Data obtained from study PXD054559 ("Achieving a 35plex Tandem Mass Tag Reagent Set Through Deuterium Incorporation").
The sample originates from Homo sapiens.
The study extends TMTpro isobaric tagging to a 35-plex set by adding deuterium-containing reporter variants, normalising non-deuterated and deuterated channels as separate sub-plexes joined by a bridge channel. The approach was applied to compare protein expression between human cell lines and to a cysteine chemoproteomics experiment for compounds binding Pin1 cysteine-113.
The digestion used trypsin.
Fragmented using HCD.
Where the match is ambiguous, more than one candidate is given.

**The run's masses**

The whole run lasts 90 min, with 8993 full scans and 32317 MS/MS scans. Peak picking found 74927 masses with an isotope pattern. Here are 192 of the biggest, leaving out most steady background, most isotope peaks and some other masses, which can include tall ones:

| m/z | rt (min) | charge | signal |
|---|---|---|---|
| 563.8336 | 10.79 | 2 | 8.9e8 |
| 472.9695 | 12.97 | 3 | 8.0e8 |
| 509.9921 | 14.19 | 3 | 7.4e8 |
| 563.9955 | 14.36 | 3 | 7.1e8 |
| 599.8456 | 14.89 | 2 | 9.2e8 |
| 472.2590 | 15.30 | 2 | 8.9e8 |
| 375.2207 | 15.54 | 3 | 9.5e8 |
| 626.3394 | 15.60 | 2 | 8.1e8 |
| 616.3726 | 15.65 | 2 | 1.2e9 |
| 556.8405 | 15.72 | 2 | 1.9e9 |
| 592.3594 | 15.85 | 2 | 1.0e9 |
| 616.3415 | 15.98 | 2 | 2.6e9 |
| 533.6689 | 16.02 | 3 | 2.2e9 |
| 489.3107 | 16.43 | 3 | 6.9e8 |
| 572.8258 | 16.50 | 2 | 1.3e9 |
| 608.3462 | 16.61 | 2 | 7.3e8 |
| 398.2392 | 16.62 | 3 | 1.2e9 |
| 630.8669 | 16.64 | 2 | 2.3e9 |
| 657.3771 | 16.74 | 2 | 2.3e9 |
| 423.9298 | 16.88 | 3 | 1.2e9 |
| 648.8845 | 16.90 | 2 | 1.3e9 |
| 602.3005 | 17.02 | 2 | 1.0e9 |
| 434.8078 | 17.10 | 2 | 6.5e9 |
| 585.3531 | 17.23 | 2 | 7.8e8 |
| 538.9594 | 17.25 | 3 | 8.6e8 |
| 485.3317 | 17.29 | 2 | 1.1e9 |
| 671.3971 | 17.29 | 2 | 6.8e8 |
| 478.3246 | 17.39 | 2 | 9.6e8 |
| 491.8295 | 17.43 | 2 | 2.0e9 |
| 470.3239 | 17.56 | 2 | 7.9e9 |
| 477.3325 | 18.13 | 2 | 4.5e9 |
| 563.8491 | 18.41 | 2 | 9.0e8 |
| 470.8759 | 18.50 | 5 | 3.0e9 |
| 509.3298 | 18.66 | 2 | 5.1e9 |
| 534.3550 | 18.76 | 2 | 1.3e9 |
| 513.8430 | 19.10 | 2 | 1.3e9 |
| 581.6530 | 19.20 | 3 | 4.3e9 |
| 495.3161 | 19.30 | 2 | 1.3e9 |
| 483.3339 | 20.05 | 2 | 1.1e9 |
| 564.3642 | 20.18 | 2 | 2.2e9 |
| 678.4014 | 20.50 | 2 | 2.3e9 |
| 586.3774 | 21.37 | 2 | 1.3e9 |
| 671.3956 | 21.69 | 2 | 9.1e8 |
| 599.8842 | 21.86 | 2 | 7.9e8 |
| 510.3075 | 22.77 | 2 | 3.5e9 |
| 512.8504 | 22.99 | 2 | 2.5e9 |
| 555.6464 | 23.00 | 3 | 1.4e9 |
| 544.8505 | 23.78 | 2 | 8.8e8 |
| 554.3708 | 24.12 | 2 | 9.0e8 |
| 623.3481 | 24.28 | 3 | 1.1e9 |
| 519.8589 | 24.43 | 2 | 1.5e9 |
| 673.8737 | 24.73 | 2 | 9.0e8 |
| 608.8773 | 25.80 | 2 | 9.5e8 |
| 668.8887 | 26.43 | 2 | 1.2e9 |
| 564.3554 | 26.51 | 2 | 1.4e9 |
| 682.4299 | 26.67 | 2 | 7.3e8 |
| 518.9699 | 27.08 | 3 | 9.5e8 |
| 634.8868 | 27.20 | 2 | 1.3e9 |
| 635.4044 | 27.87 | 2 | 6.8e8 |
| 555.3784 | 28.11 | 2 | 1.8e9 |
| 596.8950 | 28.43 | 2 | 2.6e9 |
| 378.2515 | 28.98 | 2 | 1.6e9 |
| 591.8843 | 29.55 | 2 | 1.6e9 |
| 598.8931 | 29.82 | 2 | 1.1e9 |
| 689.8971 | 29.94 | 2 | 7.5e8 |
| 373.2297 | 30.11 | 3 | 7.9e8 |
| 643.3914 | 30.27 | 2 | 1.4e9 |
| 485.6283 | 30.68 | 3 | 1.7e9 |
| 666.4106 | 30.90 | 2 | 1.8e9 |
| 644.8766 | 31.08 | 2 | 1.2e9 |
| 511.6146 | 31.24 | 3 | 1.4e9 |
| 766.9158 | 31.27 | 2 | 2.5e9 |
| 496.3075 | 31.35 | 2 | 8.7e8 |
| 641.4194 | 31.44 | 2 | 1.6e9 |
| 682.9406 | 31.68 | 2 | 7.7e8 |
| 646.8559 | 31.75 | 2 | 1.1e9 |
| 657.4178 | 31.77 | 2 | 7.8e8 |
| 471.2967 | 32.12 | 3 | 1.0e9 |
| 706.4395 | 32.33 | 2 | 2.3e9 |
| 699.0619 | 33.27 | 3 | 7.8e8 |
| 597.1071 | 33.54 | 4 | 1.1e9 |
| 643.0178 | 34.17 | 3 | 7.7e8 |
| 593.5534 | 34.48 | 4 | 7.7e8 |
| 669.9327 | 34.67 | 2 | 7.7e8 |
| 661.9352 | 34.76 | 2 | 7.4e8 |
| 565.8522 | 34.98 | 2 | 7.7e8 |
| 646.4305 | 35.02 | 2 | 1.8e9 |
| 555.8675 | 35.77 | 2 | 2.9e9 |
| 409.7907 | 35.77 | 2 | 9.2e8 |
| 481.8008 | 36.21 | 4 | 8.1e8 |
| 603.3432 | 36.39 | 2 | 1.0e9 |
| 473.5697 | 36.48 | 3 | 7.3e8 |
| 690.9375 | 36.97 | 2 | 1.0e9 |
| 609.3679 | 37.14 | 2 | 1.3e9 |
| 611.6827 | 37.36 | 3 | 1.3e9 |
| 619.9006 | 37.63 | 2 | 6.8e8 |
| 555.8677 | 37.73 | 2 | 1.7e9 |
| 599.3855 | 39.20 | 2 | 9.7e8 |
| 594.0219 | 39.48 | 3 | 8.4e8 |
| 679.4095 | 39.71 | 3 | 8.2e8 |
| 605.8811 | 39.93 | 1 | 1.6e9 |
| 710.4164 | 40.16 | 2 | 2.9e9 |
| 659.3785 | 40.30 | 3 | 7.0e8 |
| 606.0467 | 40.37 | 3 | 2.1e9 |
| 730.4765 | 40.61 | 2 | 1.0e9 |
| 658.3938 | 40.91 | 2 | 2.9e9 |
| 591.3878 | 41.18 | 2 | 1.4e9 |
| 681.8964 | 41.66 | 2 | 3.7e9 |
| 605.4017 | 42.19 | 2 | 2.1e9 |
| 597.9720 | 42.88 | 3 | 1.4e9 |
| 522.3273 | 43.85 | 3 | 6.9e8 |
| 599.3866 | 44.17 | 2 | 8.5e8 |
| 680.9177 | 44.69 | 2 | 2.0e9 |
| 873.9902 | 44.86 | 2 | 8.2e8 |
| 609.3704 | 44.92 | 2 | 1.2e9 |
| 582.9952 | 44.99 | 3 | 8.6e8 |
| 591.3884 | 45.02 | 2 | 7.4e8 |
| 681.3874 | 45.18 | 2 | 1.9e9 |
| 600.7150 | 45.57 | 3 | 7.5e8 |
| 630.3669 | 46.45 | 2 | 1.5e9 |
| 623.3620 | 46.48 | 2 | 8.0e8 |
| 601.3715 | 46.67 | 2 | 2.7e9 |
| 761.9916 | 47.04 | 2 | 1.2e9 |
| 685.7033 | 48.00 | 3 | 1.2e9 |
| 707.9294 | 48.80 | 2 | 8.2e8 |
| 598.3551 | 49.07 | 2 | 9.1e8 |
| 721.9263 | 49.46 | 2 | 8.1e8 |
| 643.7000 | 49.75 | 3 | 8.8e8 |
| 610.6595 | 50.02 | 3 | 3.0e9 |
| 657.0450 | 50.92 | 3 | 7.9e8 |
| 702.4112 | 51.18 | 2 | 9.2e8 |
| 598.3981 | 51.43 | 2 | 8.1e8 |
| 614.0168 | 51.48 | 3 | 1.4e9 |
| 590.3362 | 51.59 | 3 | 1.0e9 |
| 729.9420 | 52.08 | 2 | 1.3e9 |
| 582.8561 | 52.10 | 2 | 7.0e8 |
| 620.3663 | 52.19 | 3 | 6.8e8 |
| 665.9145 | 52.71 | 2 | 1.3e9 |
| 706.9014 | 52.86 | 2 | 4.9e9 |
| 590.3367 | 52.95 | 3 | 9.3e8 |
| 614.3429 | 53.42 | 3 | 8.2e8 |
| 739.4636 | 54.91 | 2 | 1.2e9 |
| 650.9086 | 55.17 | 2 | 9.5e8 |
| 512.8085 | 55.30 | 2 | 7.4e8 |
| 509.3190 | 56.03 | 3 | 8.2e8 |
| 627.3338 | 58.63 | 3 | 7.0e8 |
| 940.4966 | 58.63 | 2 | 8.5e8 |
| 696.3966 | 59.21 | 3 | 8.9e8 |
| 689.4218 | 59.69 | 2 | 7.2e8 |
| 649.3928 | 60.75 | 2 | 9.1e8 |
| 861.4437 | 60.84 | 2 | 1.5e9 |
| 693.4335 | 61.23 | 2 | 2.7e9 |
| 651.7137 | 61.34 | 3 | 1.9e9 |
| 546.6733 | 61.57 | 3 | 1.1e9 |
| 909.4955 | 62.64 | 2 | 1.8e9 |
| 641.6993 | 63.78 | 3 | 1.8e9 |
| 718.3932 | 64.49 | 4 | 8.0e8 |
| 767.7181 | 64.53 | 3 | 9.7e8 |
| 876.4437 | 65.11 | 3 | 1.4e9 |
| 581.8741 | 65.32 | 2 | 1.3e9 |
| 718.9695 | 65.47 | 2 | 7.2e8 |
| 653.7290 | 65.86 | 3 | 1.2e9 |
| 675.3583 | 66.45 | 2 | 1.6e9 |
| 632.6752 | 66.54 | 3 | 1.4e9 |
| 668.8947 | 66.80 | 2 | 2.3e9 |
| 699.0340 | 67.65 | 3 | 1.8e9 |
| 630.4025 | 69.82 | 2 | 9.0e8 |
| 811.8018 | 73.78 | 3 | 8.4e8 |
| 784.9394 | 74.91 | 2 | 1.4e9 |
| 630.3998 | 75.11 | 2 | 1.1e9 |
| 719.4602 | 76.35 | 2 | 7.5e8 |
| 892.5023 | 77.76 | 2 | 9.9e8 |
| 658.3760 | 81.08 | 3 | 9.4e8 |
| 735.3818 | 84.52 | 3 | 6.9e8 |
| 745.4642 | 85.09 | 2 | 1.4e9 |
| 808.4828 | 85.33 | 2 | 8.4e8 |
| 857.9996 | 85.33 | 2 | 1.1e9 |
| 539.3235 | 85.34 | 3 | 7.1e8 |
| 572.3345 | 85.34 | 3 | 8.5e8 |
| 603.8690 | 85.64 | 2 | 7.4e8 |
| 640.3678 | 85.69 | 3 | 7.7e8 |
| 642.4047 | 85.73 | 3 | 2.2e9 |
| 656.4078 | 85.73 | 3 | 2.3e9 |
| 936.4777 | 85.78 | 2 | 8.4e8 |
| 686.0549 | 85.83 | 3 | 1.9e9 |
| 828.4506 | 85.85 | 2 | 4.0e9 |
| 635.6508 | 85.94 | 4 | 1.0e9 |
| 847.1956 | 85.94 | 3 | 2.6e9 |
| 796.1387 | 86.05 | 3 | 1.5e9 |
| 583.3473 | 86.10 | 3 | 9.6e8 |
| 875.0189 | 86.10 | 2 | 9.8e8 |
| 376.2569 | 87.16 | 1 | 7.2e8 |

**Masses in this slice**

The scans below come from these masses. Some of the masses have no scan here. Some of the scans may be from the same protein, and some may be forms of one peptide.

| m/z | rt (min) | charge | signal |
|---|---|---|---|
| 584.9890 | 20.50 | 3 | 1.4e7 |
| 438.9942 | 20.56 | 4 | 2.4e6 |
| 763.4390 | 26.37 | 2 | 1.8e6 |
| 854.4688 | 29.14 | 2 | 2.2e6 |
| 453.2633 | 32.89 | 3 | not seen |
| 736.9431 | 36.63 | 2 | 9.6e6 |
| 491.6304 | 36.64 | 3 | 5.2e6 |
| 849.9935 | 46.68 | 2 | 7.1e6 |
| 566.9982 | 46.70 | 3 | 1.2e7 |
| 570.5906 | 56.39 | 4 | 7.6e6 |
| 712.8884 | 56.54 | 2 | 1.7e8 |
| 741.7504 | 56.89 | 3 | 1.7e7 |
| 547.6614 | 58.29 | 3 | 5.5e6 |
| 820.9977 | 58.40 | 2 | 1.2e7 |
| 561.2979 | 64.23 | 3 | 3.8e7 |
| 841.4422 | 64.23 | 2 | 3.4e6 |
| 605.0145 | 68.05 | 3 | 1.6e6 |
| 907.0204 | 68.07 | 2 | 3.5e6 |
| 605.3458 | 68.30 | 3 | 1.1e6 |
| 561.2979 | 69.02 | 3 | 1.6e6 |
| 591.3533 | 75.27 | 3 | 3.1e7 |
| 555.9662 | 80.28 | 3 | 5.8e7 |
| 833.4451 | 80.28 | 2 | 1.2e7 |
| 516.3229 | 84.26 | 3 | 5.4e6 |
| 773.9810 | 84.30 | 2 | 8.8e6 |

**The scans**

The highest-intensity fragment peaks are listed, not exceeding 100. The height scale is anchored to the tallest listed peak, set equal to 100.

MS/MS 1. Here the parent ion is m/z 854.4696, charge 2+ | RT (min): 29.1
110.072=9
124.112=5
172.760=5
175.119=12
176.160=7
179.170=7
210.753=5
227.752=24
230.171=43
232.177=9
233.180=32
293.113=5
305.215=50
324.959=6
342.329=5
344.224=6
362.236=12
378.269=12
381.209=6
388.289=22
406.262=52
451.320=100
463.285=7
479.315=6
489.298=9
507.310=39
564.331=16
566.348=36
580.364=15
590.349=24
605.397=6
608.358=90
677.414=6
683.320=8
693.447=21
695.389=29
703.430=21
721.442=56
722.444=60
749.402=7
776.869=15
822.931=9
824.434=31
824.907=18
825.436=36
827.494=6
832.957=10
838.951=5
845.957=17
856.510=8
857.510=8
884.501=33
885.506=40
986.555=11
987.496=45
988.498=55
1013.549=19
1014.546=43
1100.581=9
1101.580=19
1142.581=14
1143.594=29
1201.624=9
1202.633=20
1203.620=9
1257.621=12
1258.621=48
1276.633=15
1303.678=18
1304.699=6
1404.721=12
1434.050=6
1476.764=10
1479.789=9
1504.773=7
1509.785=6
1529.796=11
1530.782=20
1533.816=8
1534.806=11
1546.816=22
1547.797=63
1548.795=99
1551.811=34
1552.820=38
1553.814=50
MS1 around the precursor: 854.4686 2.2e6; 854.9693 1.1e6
What it could be:
  (tmtpro)-TTTIYEEDK(tmtpro)	0.99
Explained peaks: 305.215 [tag ion], 378.269 [a1], 406.262 [b1], 451.320 [y1], 479.315 [a2], 489.298 [b2-H2O], 507.310 [b2], 566.348 [y2], 580.364 [a3], 590.349 [b3-H2O], 608.358 [b3], 693.447 [a4], 695.389 [y3], 703.430 [b4-H2O], 721.442 [b4], 824.434 [y4], 845.957 [parent-NH3^2], 856.510 [a5], 857.510 [a5 isotope], 884.501 [b5], 987.496 [y5], 988.498 [y5 isotope], 1013.549 [b6], 1100.581 [y6], 1142.581 [b7], 1201.624 [y7], 1257.621 [b8]

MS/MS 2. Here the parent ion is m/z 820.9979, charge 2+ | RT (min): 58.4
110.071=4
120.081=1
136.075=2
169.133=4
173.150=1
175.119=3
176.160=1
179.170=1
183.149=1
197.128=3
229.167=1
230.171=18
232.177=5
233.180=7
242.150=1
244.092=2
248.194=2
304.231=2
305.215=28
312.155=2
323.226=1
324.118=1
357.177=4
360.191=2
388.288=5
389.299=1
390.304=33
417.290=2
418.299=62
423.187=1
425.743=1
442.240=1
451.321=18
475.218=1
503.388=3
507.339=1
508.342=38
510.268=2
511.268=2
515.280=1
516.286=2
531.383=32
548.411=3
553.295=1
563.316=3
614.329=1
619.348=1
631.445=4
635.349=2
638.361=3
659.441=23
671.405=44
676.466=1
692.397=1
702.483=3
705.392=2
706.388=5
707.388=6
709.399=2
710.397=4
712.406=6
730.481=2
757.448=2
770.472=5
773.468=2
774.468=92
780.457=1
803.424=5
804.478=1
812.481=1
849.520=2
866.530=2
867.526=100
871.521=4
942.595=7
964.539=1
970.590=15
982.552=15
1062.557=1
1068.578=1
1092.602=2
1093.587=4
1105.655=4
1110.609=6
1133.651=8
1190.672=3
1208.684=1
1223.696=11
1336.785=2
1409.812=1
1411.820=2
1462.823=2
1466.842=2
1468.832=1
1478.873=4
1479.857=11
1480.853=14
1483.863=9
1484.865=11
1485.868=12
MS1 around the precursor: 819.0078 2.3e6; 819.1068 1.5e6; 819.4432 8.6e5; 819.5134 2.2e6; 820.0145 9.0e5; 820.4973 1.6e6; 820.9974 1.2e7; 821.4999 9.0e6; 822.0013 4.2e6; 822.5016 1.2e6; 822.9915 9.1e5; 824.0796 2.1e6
What it could be:
  (tmtpro)-ILQDPVYGK(tmtpro)	0.99
Explained peaks: 136.075 [Imm-Y], 169.133 [internal PV-CO], 197.128 [internal PV], 242.150 [internal LQ], 244.092 [internal QD], 305.215 [tag ion], 312.155 [internal DPV], 357.177 [internal LQD], 360.191 [internal PVY], 390.304 [a1], 418.299 [b1], 451.321 [y1], 475.218 [internal DPVY], 503.388 [a2], 508.342 [y2], 531.383 [b2], 631.445 [a3], 659.441 [b3], 671.405 [y3], 757.448 [b4-NH3], 770.472 [y4], 774.468 [b4], 812.481 [parent-NH3^2], 867.526 [y5], 871.521 [b5], 942.595 [a6], 964.539 [y6-H2O], 970.590 [b6], 982.552 [y6], 1092.602 [y7-H2O], 1093.587 [y7-NH3], 1105.655 [a7], 1110.609 [y7], 1133.651 [b7], 1190.672 [b8], 1223.696 [y8]

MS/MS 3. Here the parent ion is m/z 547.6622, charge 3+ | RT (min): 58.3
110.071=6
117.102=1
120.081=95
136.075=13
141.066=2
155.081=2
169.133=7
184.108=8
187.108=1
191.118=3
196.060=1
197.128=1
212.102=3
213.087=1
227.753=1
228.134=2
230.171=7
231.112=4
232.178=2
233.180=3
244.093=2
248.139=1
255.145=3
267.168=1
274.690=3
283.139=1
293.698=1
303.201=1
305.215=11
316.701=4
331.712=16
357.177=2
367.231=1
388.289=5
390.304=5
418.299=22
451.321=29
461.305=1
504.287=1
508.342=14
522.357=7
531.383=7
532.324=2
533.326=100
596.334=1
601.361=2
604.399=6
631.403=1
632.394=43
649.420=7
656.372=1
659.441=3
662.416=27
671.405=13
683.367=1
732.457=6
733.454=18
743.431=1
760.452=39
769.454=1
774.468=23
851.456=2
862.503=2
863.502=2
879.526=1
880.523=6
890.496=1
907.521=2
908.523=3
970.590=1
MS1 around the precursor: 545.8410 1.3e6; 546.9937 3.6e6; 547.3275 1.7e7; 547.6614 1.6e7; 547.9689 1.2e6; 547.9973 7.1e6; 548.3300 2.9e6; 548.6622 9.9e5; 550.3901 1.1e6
Same neutral mass as scan 2, at another charge and at about the same time. Shared peaks include scan 2's b1, b2, b3, b4, b6, y1, y2 and y3.
What it could be:
  (tmtpro)-ILQDPVYGK(tmtpro)	0.90
Explained peaks: 136.075 [Imm-Y], 305.215 [tag ion], 357.177 [internal LQD], 390.304 [a1], 418.299 [b1], 451.321 [y1], 508.342 [y2], 531.383 [b2], 659.441 [b3], 671.405 [y3], 774.468 [b4], 970.590 [b6]

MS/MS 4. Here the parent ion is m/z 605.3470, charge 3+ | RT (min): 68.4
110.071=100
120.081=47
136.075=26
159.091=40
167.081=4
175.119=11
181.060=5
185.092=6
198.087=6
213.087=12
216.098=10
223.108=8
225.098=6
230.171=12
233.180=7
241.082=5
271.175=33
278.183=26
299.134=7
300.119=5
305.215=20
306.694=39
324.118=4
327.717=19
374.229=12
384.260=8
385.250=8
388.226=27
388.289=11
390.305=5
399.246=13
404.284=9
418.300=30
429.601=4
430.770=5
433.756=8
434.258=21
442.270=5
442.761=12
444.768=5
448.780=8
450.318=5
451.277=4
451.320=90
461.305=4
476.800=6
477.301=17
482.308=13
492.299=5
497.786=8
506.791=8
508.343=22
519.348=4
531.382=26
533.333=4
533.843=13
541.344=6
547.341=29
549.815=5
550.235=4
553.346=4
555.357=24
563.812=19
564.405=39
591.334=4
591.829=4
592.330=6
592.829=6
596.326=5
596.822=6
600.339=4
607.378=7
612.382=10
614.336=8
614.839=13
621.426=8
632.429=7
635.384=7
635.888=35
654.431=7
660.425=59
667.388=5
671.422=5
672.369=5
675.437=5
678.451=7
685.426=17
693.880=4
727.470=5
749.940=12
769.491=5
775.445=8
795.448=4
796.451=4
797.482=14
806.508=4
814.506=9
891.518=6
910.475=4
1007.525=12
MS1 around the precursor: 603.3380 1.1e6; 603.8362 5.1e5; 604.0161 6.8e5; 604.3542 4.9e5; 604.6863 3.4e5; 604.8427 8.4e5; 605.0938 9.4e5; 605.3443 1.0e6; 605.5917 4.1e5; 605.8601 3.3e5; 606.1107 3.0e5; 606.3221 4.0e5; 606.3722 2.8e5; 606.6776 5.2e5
What it could be:
  (tmtpro)-LLFQPDQNAPPIR at M+1	0.98
Explained peaks: 120.081 [Imm-F], 175.119 [y1], 271.175 [y2-NH3], 305.215 [tag ion], 390.305 [a1], 418.300 [b1], 482.308 [y4], 531.382 [b2], 553.346 [y5], 667.388 [y6], 678.451 [b3], 795.448 [y7], 796.451 [y7 isotope], 806.508 [b4], 910.475 [y8], 1007.525 [y9]

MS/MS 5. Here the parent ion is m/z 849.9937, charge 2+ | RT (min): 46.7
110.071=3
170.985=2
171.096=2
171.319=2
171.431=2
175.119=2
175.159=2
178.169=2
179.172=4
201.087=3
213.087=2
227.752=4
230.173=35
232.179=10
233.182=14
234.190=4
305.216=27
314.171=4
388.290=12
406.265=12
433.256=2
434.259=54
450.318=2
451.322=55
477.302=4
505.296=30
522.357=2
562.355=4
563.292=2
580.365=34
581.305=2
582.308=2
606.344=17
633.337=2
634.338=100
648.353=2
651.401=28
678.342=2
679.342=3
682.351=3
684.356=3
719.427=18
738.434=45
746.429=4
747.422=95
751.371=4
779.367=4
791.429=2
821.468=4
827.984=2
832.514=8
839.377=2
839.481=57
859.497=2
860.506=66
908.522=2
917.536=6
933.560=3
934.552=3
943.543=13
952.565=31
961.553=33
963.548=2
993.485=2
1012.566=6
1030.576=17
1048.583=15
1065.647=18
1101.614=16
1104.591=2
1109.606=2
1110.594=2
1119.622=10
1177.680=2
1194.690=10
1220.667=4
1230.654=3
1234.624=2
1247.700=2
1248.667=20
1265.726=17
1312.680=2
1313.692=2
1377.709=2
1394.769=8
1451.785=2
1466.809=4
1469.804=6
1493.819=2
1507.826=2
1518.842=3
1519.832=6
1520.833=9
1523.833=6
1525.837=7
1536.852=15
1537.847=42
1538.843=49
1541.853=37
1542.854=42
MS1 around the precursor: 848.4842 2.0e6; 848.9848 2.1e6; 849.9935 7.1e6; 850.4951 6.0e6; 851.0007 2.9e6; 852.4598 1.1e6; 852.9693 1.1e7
What it could be:
  (tmtpro)-EAELLTSAEK(tmtpro)	0.99
Explained peaks: 201.087 [internal AE], 305.216 [tag ion], 314.171 [internal AEL], 406.265 [a1], 434.259 [b1], 451.322 [y1], 477.302 [a2], 505.296 [b2], 562.355 [y2-H2O], 580.365 [y2], 606.344 [a3], 634.338 [b3], 651.401 [y3], 719.427 [a4], 738.434 [y4], 747.422 [b4], 821.468 [y5-H2O], 832.514 [a5], 839.481 [y5], 860.506 [b5], 933.560 [a6], 934.552 [y6-H2O], 943.543 [b6-H2O], 952.565 [y6], 961.553 [b6], 1030.576 [b7-H2O], 1048.583 [b7], 1065.647 [y7], 1101.614 [b8-H2O], 1119.622 [b8], 1194.690 [y8], 1220.667 [a9], 1230.654 [b9-H2O], 1248.667 [b9], 1265.726 [y9]

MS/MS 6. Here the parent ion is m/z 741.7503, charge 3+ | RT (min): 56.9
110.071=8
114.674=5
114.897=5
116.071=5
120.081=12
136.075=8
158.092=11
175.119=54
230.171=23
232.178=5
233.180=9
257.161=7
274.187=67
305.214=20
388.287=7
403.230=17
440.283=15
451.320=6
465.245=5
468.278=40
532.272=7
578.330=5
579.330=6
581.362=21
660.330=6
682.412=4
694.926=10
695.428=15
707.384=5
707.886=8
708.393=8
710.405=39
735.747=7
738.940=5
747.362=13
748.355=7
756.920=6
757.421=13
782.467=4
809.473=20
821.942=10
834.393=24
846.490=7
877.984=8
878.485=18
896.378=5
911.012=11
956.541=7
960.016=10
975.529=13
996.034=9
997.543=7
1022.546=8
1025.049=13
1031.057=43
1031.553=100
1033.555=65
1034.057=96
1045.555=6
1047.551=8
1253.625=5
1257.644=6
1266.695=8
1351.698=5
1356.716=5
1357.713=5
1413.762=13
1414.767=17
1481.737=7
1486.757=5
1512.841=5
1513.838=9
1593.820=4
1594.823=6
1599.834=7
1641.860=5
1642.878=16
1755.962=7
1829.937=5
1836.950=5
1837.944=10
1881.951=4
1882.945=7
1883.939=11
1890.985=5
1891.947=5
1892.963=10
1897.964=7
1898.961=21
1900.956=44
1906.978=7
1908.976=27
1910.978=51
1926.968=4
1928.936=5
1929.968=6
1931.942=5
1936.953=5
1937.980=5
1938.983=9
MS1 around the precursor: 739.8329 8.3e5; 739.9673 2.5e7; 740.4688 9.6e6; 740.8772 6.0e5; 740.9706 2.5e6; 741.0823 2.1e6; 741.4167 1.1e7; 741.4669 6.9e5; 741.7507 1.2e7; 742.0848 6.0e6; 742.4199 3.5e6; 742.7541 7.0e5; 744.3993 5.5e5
What it could be:
  (tmtpro)-YIEVFK(tmtpro)SSQEEVR at M+1	0.99
Explained peaks: 120.081 [Imm-F], 136.075 [Imm-Y], 158.092 [y1-NH3], 175.119 [y1], 257.161 [y2-NH3], 274.187 [y2], 305.214 [tag ion], 403.230 [y3], 440.283 [a1], 468.278 [b1], 532.272 [y4], 581.362 [b2], 660.330 [y5], 682.412 [a3], 694.926 [b6^2], 695.428 [b6^2 isotope], 707.384 [y9^2], 707.886 [y9^2 isotope], 708.393 [y9^2 2nd isotope], 710.405 [b3], 747.362 [y6], 756.920 [y10^2], 757.421 [y10^2 isotope], 809.473 [b4], 834.393 [y7], 877.984 [y12^2], 878.485 [y12^2 isotope], 956.541 [b5], 1266.695 [y8], 1413.762 [y9], 1414.767 [y9 isotope], 1512.841 [y10], 1513.838 [y10 isotope]

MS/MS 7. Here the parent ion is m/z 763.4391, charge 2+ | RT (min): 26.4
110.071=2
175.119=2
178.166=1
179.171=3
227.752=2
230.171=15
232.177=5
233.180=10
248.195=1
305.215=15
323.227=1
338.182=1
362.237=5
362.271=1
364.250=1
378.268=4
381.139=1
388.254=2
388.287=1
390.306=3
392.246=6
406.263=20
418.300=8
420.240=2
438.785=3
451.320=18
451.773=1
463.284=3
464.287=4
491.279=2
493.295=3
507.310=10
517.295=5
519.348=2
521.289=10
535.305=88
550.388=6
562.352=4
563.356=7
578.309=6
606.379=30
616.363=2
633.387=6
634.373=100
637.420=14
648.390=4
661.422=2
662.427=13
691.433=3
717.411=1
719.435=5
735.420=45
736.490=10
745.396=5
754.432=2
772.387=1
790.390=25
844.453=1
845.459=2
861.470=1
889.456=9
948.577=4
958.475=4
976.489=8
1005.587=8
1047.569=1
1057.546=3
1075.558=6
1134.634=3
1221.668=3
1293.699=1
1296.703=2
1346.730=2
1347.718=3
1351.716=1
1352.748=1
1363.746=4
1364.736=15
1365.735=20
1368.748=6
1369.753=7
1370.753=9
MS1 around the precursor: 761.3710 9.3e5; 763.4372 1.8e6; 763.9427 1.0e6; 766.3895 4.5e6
What it could be:
  (tmtpro)-SEGPDVSVK(tmtpro)	0.99
Explained peaks: 305.215 [tag ion], 364.250 [a1], 392.246 [b1], 451.320 [y1], 493.295 [a2], 521.289 [b2], 550.388 [y2], 578.309 [b3], 637.420 [y3], 736.490 [y4], 754.432 [parent-H2O^2], 772.387 [b5-H2O], 790.390 [b5], 889.456 [b6], 948.577 [y6], 958.475 [b7-H2O], 976.489 [b7], 1005.587 [y7], 1047.569 [a8], 1057.546 [b8-H2O], 1075.558 [b8], 1134.634 [y8]

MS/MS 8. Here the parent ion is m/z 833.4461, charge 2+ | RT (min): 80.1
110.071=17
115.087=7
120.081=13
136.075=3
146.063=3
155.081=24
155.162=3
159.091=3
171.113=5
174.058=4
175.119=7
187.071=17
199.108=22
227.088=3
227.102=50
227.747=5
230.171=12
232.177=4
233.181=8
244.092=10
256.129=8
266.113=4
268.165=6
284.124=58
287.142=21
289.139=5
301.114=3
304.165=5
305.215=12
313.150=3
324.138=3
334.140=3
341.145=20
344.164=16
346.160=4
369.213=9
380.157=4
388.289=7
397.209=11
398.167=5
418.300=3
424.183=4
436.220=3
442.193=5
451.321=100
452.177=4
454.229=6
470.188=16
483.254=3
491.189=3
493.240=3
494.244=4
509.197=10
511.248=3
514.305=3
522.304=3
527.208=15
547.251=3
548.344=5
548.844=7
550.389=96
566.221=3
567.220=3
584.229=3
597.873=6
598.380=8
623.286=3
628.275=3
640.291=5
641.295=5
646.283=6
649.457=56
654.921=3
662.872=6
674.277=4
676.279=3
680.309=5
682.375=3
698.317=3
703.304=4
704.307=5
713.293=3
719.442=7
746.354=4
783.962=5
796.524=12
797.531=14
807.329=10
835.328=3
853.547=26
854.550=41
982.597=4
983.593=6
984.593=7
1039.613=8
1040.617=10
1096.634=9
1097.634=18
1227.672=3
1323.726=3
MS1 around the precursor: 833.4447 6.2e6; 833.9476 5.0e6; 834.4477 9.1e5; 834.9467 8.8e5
What it could be:
  (ac)-MLGPEGGEGFVVK(tmtpro)	0.99
Explained peaks: 120.081 [Imm-F], 146.063 [a1], 174.058 [b1], 244.092 [internal EGG], 266.113 [internal GPE-H2O], 268.165 [internal LGP], 284.124 [internal GPE], 287.142 [b2], 301.114 [internal GGEG], 304.165 [internal GFV], 305.215 [tag ion], 334.140 [internal EGF], 341.145 [internal GPEG], 344.164 [b3], 397.209 [internal LGPE], 451.321 [y1], 470.188 [internal PEGGE], 527.208 [internal PEGGEG], 550.389 [y2], 649.457 [y3], 796.524 [y4], 853.547 [y5], 982.597 [y6], 1039.613 [y7], 1040.617 [y7 isotope], 1096.634 [y8]

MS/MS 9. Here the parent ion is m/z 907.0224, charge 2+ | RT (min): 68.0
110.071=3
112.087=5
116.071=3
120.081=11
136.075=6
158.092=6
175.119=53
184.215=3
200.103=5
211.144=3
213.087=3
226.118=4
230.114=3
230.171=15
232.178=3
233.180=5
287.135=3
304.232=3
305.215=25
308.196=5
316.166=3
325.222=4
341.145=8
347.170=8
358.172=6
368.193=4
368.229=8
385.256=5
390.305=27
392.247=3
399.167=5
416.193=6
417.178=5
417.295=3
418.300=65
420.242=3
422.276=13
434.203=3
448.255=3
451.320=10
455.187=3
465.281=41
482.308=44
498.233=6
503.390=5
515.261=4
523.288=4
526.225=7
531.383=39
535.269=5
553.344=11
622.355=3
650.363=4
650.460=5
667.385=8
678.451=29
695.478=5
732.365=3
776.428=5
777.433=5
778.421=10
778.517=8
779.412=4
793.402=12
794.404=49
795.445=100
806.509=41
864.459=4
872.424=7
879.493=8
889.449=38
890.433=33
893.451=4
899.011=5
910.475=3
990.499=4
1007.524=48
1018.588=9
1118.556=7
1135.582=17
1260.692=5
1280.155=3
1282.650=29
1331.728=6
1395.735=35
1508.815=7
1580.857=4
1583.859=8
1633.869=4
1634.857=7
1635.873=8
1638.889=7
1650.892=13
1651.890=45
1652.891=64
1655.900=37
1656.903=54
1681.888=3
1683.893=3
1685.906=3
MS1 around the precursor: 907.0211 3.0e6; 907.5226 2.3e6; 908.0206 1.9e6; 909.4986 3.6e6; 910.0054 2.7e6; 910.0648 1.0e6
What it could be:
  (tmtpro)-LLFQPDQNAPPIR	0.99
Explained peaks: 112.087 [Imm-R-NH3], 120.081 [Imm-F], 158.092 [y1-NH3], 175.119 [y1], 211.144 [internal PI], 213.087 [internal PD], 226.118 [internal QP], 305.215 [tag ion], 308.196 [internal PPI], 341.145 [internal QPD], 368.229 [y3-NH3], 385.256 [y3], 390.305 [a1], 418.300 [b1], 455.187 [internal PDQN], 465.281 [y4-NH3], 482.308 [y4], 503.390 [a2], 526.225 [internal PDQNA], 531.383 [b2], 553.344 [y5], 650.363 [y6-NH3], 650.460 [a3], 667.385 [y6], 678.451 [b3], 778.421 [y7-NH3], 778.517 [a4], 795.445 [y7], 806.509 [b4], 893.451 [y8-NH3], 910.475 [y8], 990.499 [y9-NH3], 1007.524 [y9], 1018.588 [b6], 1118.556 [y10-NH3], 1135.582 [y10], 1260.692 [b8], 1282.650 [y11], 1331.728 [b9], 1395.735 [y12], 1508.815 [b11-NH3]

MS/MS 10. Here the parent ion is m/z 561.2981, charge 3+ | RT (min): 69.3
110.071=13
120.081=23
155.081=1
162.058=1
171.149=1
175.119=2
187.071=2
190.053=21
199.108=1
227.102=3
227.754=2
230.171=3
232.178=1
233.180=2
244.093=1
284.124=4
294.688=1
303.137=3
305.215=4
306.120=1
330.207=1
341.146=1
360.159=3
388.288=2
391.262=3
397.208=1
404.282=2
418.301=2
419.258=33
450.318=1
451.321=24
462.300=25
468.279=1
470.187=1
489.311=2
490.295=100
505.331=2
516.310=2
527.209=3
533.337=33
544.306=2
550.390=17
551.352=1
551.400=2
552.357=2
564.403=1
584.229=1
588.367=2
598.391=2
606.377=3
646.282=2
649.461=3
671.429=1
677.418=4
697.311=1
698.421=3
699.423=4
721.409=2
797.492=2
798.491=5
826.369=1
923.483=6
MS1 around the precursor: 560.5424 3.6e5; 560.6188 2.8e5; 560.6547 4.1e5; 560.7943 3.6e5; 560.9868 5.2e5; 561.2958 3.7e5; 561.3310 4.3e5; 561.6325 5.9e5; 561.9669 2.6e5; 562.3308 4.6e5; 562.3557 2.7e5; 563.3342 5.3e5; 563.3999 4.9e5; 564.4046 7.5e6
Against scan 8, the neutral mass is about 15.99 Da heavier. Recurring here: scan 8's y1, y2 and y3. Shifted by that mass: that scan's b1 to 190.053, b2 to 303.137, b3 to 360.159.
What it could be:
  (ac)-M(ox)LGPEGGEGFVVK(tmtpro)	0.99
Explained peaks: 120.081 [Imm-F], 162.058 [a1], 190.053 [b1], 244.093 [internal EGG], 284.124 [internal GPE], 303.137 [b2], 305.215 [tag ion], 341.146 [internal GPEG], 360.159 [b3], 397.208 [internal LGPE], 451.321 [y1], 470.187 [internal PEGGE], 527.209 [internal PEGGEG], 550.390 [y2], 649.461 [y3]

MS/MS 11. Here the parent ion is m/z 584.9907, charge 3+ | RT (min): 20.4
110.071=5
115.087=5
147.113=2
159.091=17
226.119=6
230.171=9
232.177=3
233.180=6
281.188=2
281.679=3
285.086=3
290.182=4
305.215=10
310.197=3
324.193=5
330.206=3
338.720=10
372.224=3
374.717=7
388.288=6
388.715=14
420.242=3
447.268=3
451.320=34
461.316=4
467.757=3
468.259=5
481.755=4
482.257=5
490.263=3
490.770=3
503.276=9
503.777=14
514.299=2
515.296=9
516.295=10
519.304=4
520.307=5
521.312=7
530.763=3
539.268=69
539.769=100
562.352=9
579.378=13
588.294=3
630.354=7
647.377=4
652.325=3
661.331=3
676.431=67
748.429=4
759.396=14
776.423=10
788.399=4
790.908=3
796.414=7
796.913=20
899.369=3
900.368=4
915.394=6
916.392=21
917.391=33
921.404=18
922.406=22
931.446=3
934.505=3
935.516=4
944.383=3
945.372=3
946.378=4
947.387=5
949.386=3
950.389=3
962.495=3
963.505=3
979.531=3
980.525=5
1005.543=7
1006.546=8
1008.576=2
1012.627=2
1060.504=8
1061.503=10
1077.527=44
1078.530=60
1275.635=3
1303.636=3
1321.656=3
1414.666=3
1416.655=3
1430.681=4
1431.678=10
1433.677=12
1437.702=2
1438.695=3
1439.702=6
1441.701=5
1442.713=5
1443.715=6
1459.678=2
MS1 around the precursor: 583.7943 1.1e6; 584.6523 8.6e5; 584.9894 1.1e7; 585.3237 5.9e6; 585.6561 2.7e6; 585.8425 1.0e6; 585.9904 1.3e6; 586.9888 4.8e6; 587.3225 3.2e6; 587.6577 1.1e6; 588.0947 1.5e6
What it could be:
  (tmtpro)-RGEEWDPQK(tmtpro)	0.99
Explained peaks: 159.091 [Imm-W], 281.679 [y2-NH3^2], 305.215 [tag ion], 324.193 [b3^2], 330.206 [y3-NH3^2], 338.720 [y3^2], 388.715 [b4^2], 451.320 [y1], 461.316 [b1], 481.755 [b5^2], 539.268 [b6^2], 562.352 [y2-NH3], 579.378 [y2], 630.354 [b3-NH3], 647.377 [b3], 676.431 [y3], 748.429 [a4], 759.396 [b4-NH3], 776.423 [b4], 934.505 [a5], 935.516 [a5 isotope], 962.495 [b5], 963.505 [b5 isotope], 1060.504 [b6-NH3], 1061.503 [b6-NH3 isotope], 1077.527 [b6]

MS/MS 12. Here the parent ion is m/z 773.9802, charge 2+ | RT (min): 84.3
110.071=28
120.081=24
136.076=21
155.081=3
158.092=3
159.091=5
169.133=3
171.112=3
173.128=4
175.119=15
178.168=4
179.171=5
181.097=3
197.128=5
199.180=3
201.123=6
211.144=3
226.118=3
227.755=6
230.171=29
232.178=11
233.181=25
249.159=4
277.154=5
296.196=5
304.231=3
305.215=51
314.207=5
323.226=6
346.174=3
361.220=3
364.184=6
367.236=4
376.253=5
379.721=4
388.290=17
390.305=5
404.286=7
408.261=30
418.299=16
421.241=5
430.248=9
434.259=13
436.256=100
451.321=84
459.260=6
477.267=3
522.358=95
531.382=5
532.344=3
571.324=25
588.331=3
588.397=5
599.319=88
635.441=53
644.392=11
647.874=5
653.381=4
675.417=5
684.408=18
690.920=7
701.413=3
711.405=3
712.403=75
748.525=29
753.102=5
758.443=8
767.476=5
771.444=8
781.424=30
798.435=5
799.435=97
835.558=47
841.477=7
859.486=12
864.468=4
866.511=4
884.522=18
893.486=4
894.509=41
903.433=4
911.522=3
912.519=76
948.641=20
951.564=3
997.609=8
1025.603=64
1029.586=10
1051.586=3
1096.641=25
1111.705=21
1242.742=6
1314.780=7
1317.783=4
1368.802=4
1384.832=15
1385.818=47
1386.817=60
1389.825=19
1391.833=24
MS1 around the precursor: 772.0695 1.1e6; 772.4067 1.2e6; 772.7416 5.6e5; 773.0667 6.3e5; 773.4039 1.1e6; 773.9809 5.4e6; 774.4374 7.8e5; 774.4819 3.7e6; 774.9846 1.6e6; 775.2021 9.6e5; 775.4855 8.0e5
What it could be:
  (tmtpro)-MYLSLIAK(tmtpro)	0.99
Explained peaks: 136.076 [Imm-Y], 173.128 [internal LS-CO], 201.123 [internal LS], 249.159 [internal YL-CO], 277.154 [internal YL], 296.196 [internal LSL-H2O], 305.215 [tag ion], 314.207 [internal LSL], 346.174 [internal YLS-H2O], 364.184 [internal YLS], 408.261 [a1], 436.256 [b1], 451.321 [y1], 522.358 [y2], 571.324 [a2], 599.319 [b2], 635.441 [y3], 684.408 [a3], 712.403 [b3], 748.525 [y4], 771.444 [a4], 781.424 [b4-H2O], 799.435 [b4], 835.558 [y5], 884.522 [a5], 894.509 [b5-H2O], 912.519 [b5], 948.641 [y6], 997.609 [a6], 1025.603 [b6], 1096.641 [b7], 1111.705 [y7]

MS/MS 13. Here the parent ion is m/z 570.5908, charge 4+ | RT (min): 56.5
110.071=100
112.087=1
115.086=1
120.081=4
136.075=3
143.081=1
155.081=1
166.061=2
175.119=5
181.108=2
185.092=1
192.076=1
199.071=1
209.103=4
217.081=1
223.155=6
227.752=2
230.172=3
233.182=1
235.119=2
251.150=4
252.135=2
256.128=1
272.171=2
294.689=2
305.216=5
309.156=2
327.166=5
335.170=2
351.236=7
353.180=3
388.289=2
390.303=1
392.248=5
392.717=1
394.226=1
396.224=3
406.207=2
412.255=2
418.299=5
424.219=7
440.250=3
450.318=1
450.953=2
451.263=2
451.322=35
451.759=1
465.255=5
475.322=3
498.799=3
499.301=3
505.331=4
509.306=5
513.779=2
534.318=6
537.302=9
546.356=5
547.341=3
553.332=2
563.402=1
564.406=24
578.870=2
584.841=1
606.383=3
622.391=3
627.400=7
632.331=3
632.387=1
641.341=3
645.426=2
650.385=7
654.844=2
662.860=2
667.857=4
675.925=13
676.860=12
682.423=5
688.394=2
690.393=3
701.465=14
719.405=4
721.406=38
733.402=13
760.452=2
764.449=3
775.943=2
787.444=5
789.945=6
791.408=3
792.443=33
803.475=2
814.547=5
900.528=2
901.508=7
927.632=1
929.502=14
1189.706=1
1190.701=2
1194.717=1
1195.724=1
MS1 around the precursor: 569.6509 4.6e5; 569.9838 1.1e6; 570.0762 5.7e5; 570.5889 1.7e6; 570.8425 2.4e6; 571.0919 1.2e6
What it could be:
  (tmtpro)-SITDAHPPGTAILHIK(tmtpro)	0.99
Explained peaks: 110.071 [Imm-H], 155.081 [internal PG], 181.108 [internal AH-CO], 199.071 [internal TD-H2O], 209.103 [internal AH], 217.081 [internal TD], 223.155 [internal LH-CO], 235.119 [internal HP], 251.150 [internal LH], 252.135 [internal PPG], 256.128 [internal PGT], 305.216 [tag ion], 327.166 [internal PGTA], 351.236 [y3^2], 353.180 [internal PPGT], 392.248 [b1], 424.219 [internal PPGTA], 440.250 [internal PGTAI], 450.953 [y10^3], 451.322 [y1], 465.255 [b6^2], 505.331 [b2], 513.779 [b7^2], 537.302 [internal PPGTAI], 553.332 [internal PGTAIL], 564.406 [y2], 578.870 [y8^2], 606.383 [b3], 627.400 [y9^2], 641.341 [b10^2], 667.857 [b11-H2O^2], 675.925 [y10^2], 676.860 [b11^2], 701.465 [y3], 721.406 [b4], 733.402 [b12^2], 760.452 [parent^3], 764.449 [a5], 789.945 [b13^2], 792.443 [b5], 814.547 [y4], 901.508 [a6], 927.632 [y5], 929.502 [b6]

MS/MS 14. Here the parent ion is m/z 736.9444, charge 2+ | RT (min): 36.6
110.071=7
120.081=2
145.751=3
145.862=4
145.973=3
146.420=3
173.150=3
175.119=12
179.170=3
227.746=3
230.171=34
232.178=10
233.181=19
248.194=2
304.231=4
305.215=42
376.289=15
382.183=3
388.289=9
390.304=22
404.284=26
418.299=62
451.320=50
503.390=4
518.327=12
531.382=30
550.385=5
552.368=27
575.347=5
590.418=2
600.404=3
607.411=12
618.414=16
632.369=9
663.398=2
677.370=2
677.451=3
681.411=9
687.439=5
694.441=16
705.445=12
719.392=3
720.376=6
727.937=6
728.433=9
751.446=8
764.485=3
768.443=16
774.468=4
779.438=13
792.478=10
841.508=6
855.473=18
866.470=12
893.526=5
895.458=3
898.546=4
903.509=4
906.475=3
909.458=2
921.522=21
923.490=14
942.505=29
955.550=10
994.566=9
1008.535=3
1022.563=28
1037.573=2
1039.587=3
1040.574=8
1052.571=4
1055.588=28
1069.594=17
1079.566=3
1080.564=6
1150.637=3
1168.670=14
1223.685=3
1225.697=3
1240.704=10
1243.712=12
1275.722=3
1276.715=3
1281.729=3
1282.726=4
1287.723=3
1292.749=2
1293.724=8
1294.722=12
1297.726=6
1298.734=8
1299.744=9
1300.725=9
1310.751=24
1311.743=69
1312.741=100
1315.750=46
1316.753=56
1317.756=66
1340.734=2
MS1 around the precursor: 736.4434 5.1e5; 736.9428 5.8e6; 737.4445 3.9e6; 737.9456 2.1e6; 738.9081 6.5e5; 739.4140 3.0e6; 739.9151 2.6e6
What it could be:
  (tmtpro)-VNGGFSGVK(tmtpro)	0.90
Explained peaks: 120.081 [Imm-F], 305.215 [tag ion], 376.289 [a1], 404.284 [b1], 451.320 [y1], 518.327 [b2], 550.385 [y2], 575.347 [b3], 607.411 [y3], 632.369 [b4], 694.441 [y4], 727.937 [parent-H2O^2], 728.433 [parent-NH3^2], 751.446 [a5], 779.438 [b5], 841.508 [y5], 866.470 [b6], 906.475 [b7-NH3], 923.490 [b7], 955.550 [y7], 994.566 [a8], 1022.563 [b8], 1052.571 [y8-NH3], 1069.594 [y8]
Likely interfering peptide: (tmtpro)-LLSSSETK(tmtpro)/2 at m/z 736.94, with 531.382 [b2], 552.368 [y2], 618.414 [b3], 681.411 [y3], 705.445 [b4], 768.443 [y4], 792.478 [b5], 855.473 [y5], 921.522 [b6], 942.505 [y6], 1055.588 [y7]

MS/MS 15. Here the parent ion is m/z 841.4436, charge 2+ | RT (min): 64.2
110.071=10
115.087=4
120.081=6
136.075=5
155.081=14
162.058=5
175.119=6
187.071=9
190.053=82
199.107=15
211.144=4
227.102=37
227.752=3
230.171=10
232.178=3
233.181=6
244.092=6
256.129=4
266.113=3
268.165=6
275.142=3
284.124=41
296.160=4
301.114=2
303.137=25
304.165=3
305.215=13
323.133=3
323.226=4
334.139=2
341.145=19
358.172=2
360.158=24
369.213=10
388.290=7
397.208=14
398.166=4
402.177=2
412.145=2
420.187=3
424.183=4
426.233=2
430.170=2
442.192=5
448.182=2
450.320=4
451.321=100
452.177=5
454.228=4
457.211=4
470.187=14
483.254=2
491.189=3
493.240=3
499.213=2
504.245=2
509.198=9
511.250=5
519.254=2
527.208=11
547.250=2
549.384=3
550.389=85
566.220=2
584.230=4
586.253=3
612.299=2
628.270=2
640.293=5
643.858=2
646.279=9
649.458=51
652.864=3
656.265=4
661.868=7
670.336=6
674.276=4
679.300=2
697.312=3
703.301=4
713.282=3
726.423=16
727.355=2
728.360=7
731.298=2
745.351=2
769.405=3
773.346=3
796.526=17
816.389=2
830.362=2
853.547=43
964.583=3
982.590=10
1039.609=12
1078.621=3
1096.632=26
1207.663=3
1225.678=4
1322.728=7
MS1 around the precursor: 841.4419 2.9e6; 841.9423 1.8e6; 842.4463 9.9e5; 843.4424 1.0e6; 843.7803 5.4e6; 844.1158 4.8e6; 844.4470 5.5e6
The same neutral mass as scan 10, at another charge, but 5 min earlier. Recurring here: scan 10's b1, b2, b3, y1, y2 and y3.
What it could be:
  (ac)-M(ox)LGPEGGEGFVVK(tmtpro)	0.99
Explained peaks: 120.081 [Imm-F], 155.081 [internal GP], 162.058 [a1], 187.071 [internal EG], 190.053 [b1], 199.107 [internal PE-CO], 227.102 [internal PE], 244.092 [internal EGG], 266.113 [internal GPE-H2O], 268.165 [internal LGP], 275.142 [a2], 284.124 [internal GPE], 296.160 [b3-CH4SO], 301.114 [internal GGEG], 303.137 [b2], 304.165 [internal GFV], 305.215 [tag ion], 334.139 [internal EGF], 341.145 [internal GPEG], 360.158 [b3], 397.208 [internal LGPE], 451.321 [y1], 457.211 [b4], 470.187 [internal PEGGE], 527.208 [internal PEGGEG], 550.389 [y2], 586.253 [b5], 649.458 [y3], 652.864 [y10-H2O^2], 661.868 [y10^2], 796.526 [y4], 853.547 [y5], 964.583 [y6-H2O], 982.590 [y6], 1039.609 [y7], 1078.621 [y8-H2O], 1096.632 [y8], 1207.663 [y9-H2O], 1225.678 [y9], 1322.728 [y10]

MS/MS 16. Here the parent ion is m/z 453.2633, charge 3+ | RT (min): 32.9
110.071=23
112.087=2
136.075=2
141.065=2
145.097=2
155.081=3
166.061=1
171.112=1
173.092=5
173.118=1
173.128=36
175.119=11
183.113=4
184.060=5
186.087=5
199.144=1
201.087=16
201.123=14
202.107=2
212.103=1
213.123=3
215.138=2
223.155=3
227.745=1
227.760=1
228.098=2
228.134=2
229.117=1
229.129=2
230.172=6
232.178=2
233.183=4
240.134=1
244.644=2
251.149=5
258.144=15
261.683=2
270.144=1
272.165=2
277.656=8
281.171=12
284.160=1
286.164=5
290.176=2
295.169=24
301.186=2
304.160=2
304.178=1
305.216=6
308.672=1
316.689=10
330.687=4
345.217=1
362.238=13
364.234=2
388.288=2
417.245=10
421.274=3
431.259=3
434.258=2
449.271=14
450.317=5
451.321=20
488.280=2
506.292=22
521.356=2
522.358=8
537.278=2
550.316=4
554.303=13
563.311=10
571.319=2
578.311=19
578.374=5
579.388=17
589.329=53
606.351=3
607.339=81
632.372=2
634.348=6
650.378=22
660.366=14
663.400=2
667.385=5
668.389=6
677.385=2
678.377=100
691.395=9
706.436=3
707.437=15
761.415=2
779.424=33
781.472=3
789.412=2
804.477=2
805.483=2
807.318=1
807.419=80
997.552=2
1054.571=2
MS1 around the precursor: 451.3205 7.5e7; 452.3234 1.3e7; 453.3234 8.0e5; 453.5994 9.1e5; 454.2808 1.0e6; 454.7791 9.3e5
What it could be:
  (tmtpro)-GSELLHLER	0.99
Explained peaks: 110.071 [Imm-H], 112.087 [Imm-R-NH3], 175.119 [y1], 277.656 [y4^2], 304.160 [y2], 305.216 [tag ion], 362.238 [b1], 417.245 [y3], 421.274 [a2], 431.259 [b2-H2O], 449.271 [b2], 537.278 [y4-NH3], 550.316 [a3], 554.303 [y4], 578.311 [b3], 663.400 [a4], 667.385 [y5], 691.395 [b4], 804.477 [b5], 805.483 [b5 isotope]

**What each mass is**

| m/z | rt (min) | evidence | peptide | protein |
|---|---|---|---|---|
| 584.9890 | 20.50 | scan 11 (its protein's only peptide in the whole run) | (tmtpro)-RGEEWDPQK(tmtpro) | SPAG7 (rests on one peptide) |
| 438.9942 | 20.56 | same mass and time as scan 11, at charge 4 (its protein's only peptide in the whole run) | (tmtpro)-RGEEWDPQK(tmtpro) | SPAG7 (rests on one peptide) |
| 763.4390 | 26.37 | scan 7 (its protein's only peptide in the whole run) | (tmtpro)-SEGPDVSVK(tmtpro) | LCOR (rests on one peptide) |
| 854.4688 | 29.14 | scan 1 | (tmtpro)-TTTIYEEDK(tmtpro) | KIF23 |
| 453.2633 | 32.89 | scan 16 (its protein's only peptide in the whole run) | (tmtpro)-GSELLHLER | DGKD (rests on one peptide) |
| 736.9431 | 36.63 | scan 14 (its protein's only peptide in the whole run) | (tmtpro)-VNGGFSGVK(tmtpro) | MAN1A2 (rests on one peptide) |
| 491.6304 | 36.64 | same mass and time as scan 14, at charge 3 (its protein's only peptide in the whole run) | (tmtpro)-VNGGFSGVK(tmtpro) | MAN1A2 (rests on one peptide) |
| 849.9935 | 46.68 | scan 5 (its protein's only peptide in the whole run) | (tmtpro)-EAELLTSAEK(tmtpro) | BUB1B (rests on one peptide) |
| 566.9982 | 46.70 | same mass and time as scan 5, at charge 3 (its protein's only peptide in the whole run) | (tmtpro)-EAELLTSAEK(tmtpro) | BUB1B (rests on one peptide) |
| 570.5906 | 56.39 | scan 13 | (tmtpro)-SITDAHPPGTAILHIK(tmtpro) | VPS8 |
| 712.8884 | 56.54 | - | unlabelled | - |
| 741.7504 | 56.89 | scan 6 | (tmtpro)-YIEVFK(tmtpro)SSQEEVR at M+1 | HNRNPF |
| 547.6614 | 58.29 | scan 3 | (tmtpro)-ILQDPVYGK(tmtpro) | VPS8 |
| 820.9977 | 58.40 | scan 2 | (tmtpro)-ILQDPVYGK(tmtpro) | VPS8 |
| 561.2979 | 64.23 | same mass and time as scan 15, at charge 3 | (ac)-M(ox)LGPEGGEGFVVK(tmtpro) | HNRNPF |
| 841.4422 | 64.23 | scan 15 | (ac)-M(ox)LGPEGGEGFVVK(tmtpro) | HNRNPF |
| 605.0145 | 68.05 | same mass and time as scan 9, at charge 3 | (tmtpro)-LLFQPDQNAPPIR | KIF23 |
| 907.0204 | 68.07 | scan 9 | (tmtpro)-LLFQPDQNAPPIR | KIF23 |
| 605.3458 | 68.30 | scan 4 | (tmtpro)-LLFQPDQNAPPIR at M+1 | KIF23 |
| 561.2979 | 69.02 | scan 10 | (ac)-M(ox)LGPEGGEGFVVK(tmtpro) | HNRNPF |
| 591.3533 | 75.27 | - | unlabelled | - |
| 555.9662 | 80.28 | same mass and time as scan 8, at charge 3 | (ac)-MLGPEGGEGFVVK(tmtpro) | HNRNPF |
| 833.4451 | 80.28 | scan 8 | (ac)-MLGPEGGEGFVVK(tmtpro) | HNRNPF |
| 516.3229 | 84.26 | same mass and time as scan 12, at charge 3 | (tmtpro)-MYLSLIAK(tmtpro) | PKP2 |
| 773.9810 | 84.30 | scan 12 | (tmtpro)-MYLSLIAK(tmtpro) | PKP2 |

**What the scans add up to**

- Scans 1, 4 and 9: 2 peptides of Kinesin-like protein KIF23 (KIF23, Q02241). These scans cover residues 578-586 and 794-806 of its 960 residues.
- Scans 2, 3 and 13: 2 peptides of Vacuolar protein sorting-associated protein 8 homolog (VPS8, Q8N3P4). These scans cover residues 236-251 and 1193-1201 of its 1428 residues.
- Scans 6, 8, 10 and 15: 2 peptides of Heterogeneous nuclear ribonucleoprotein F (HNRNPF, P52597). These scans cover residues 2-14 and 180-192 of its 415 residues.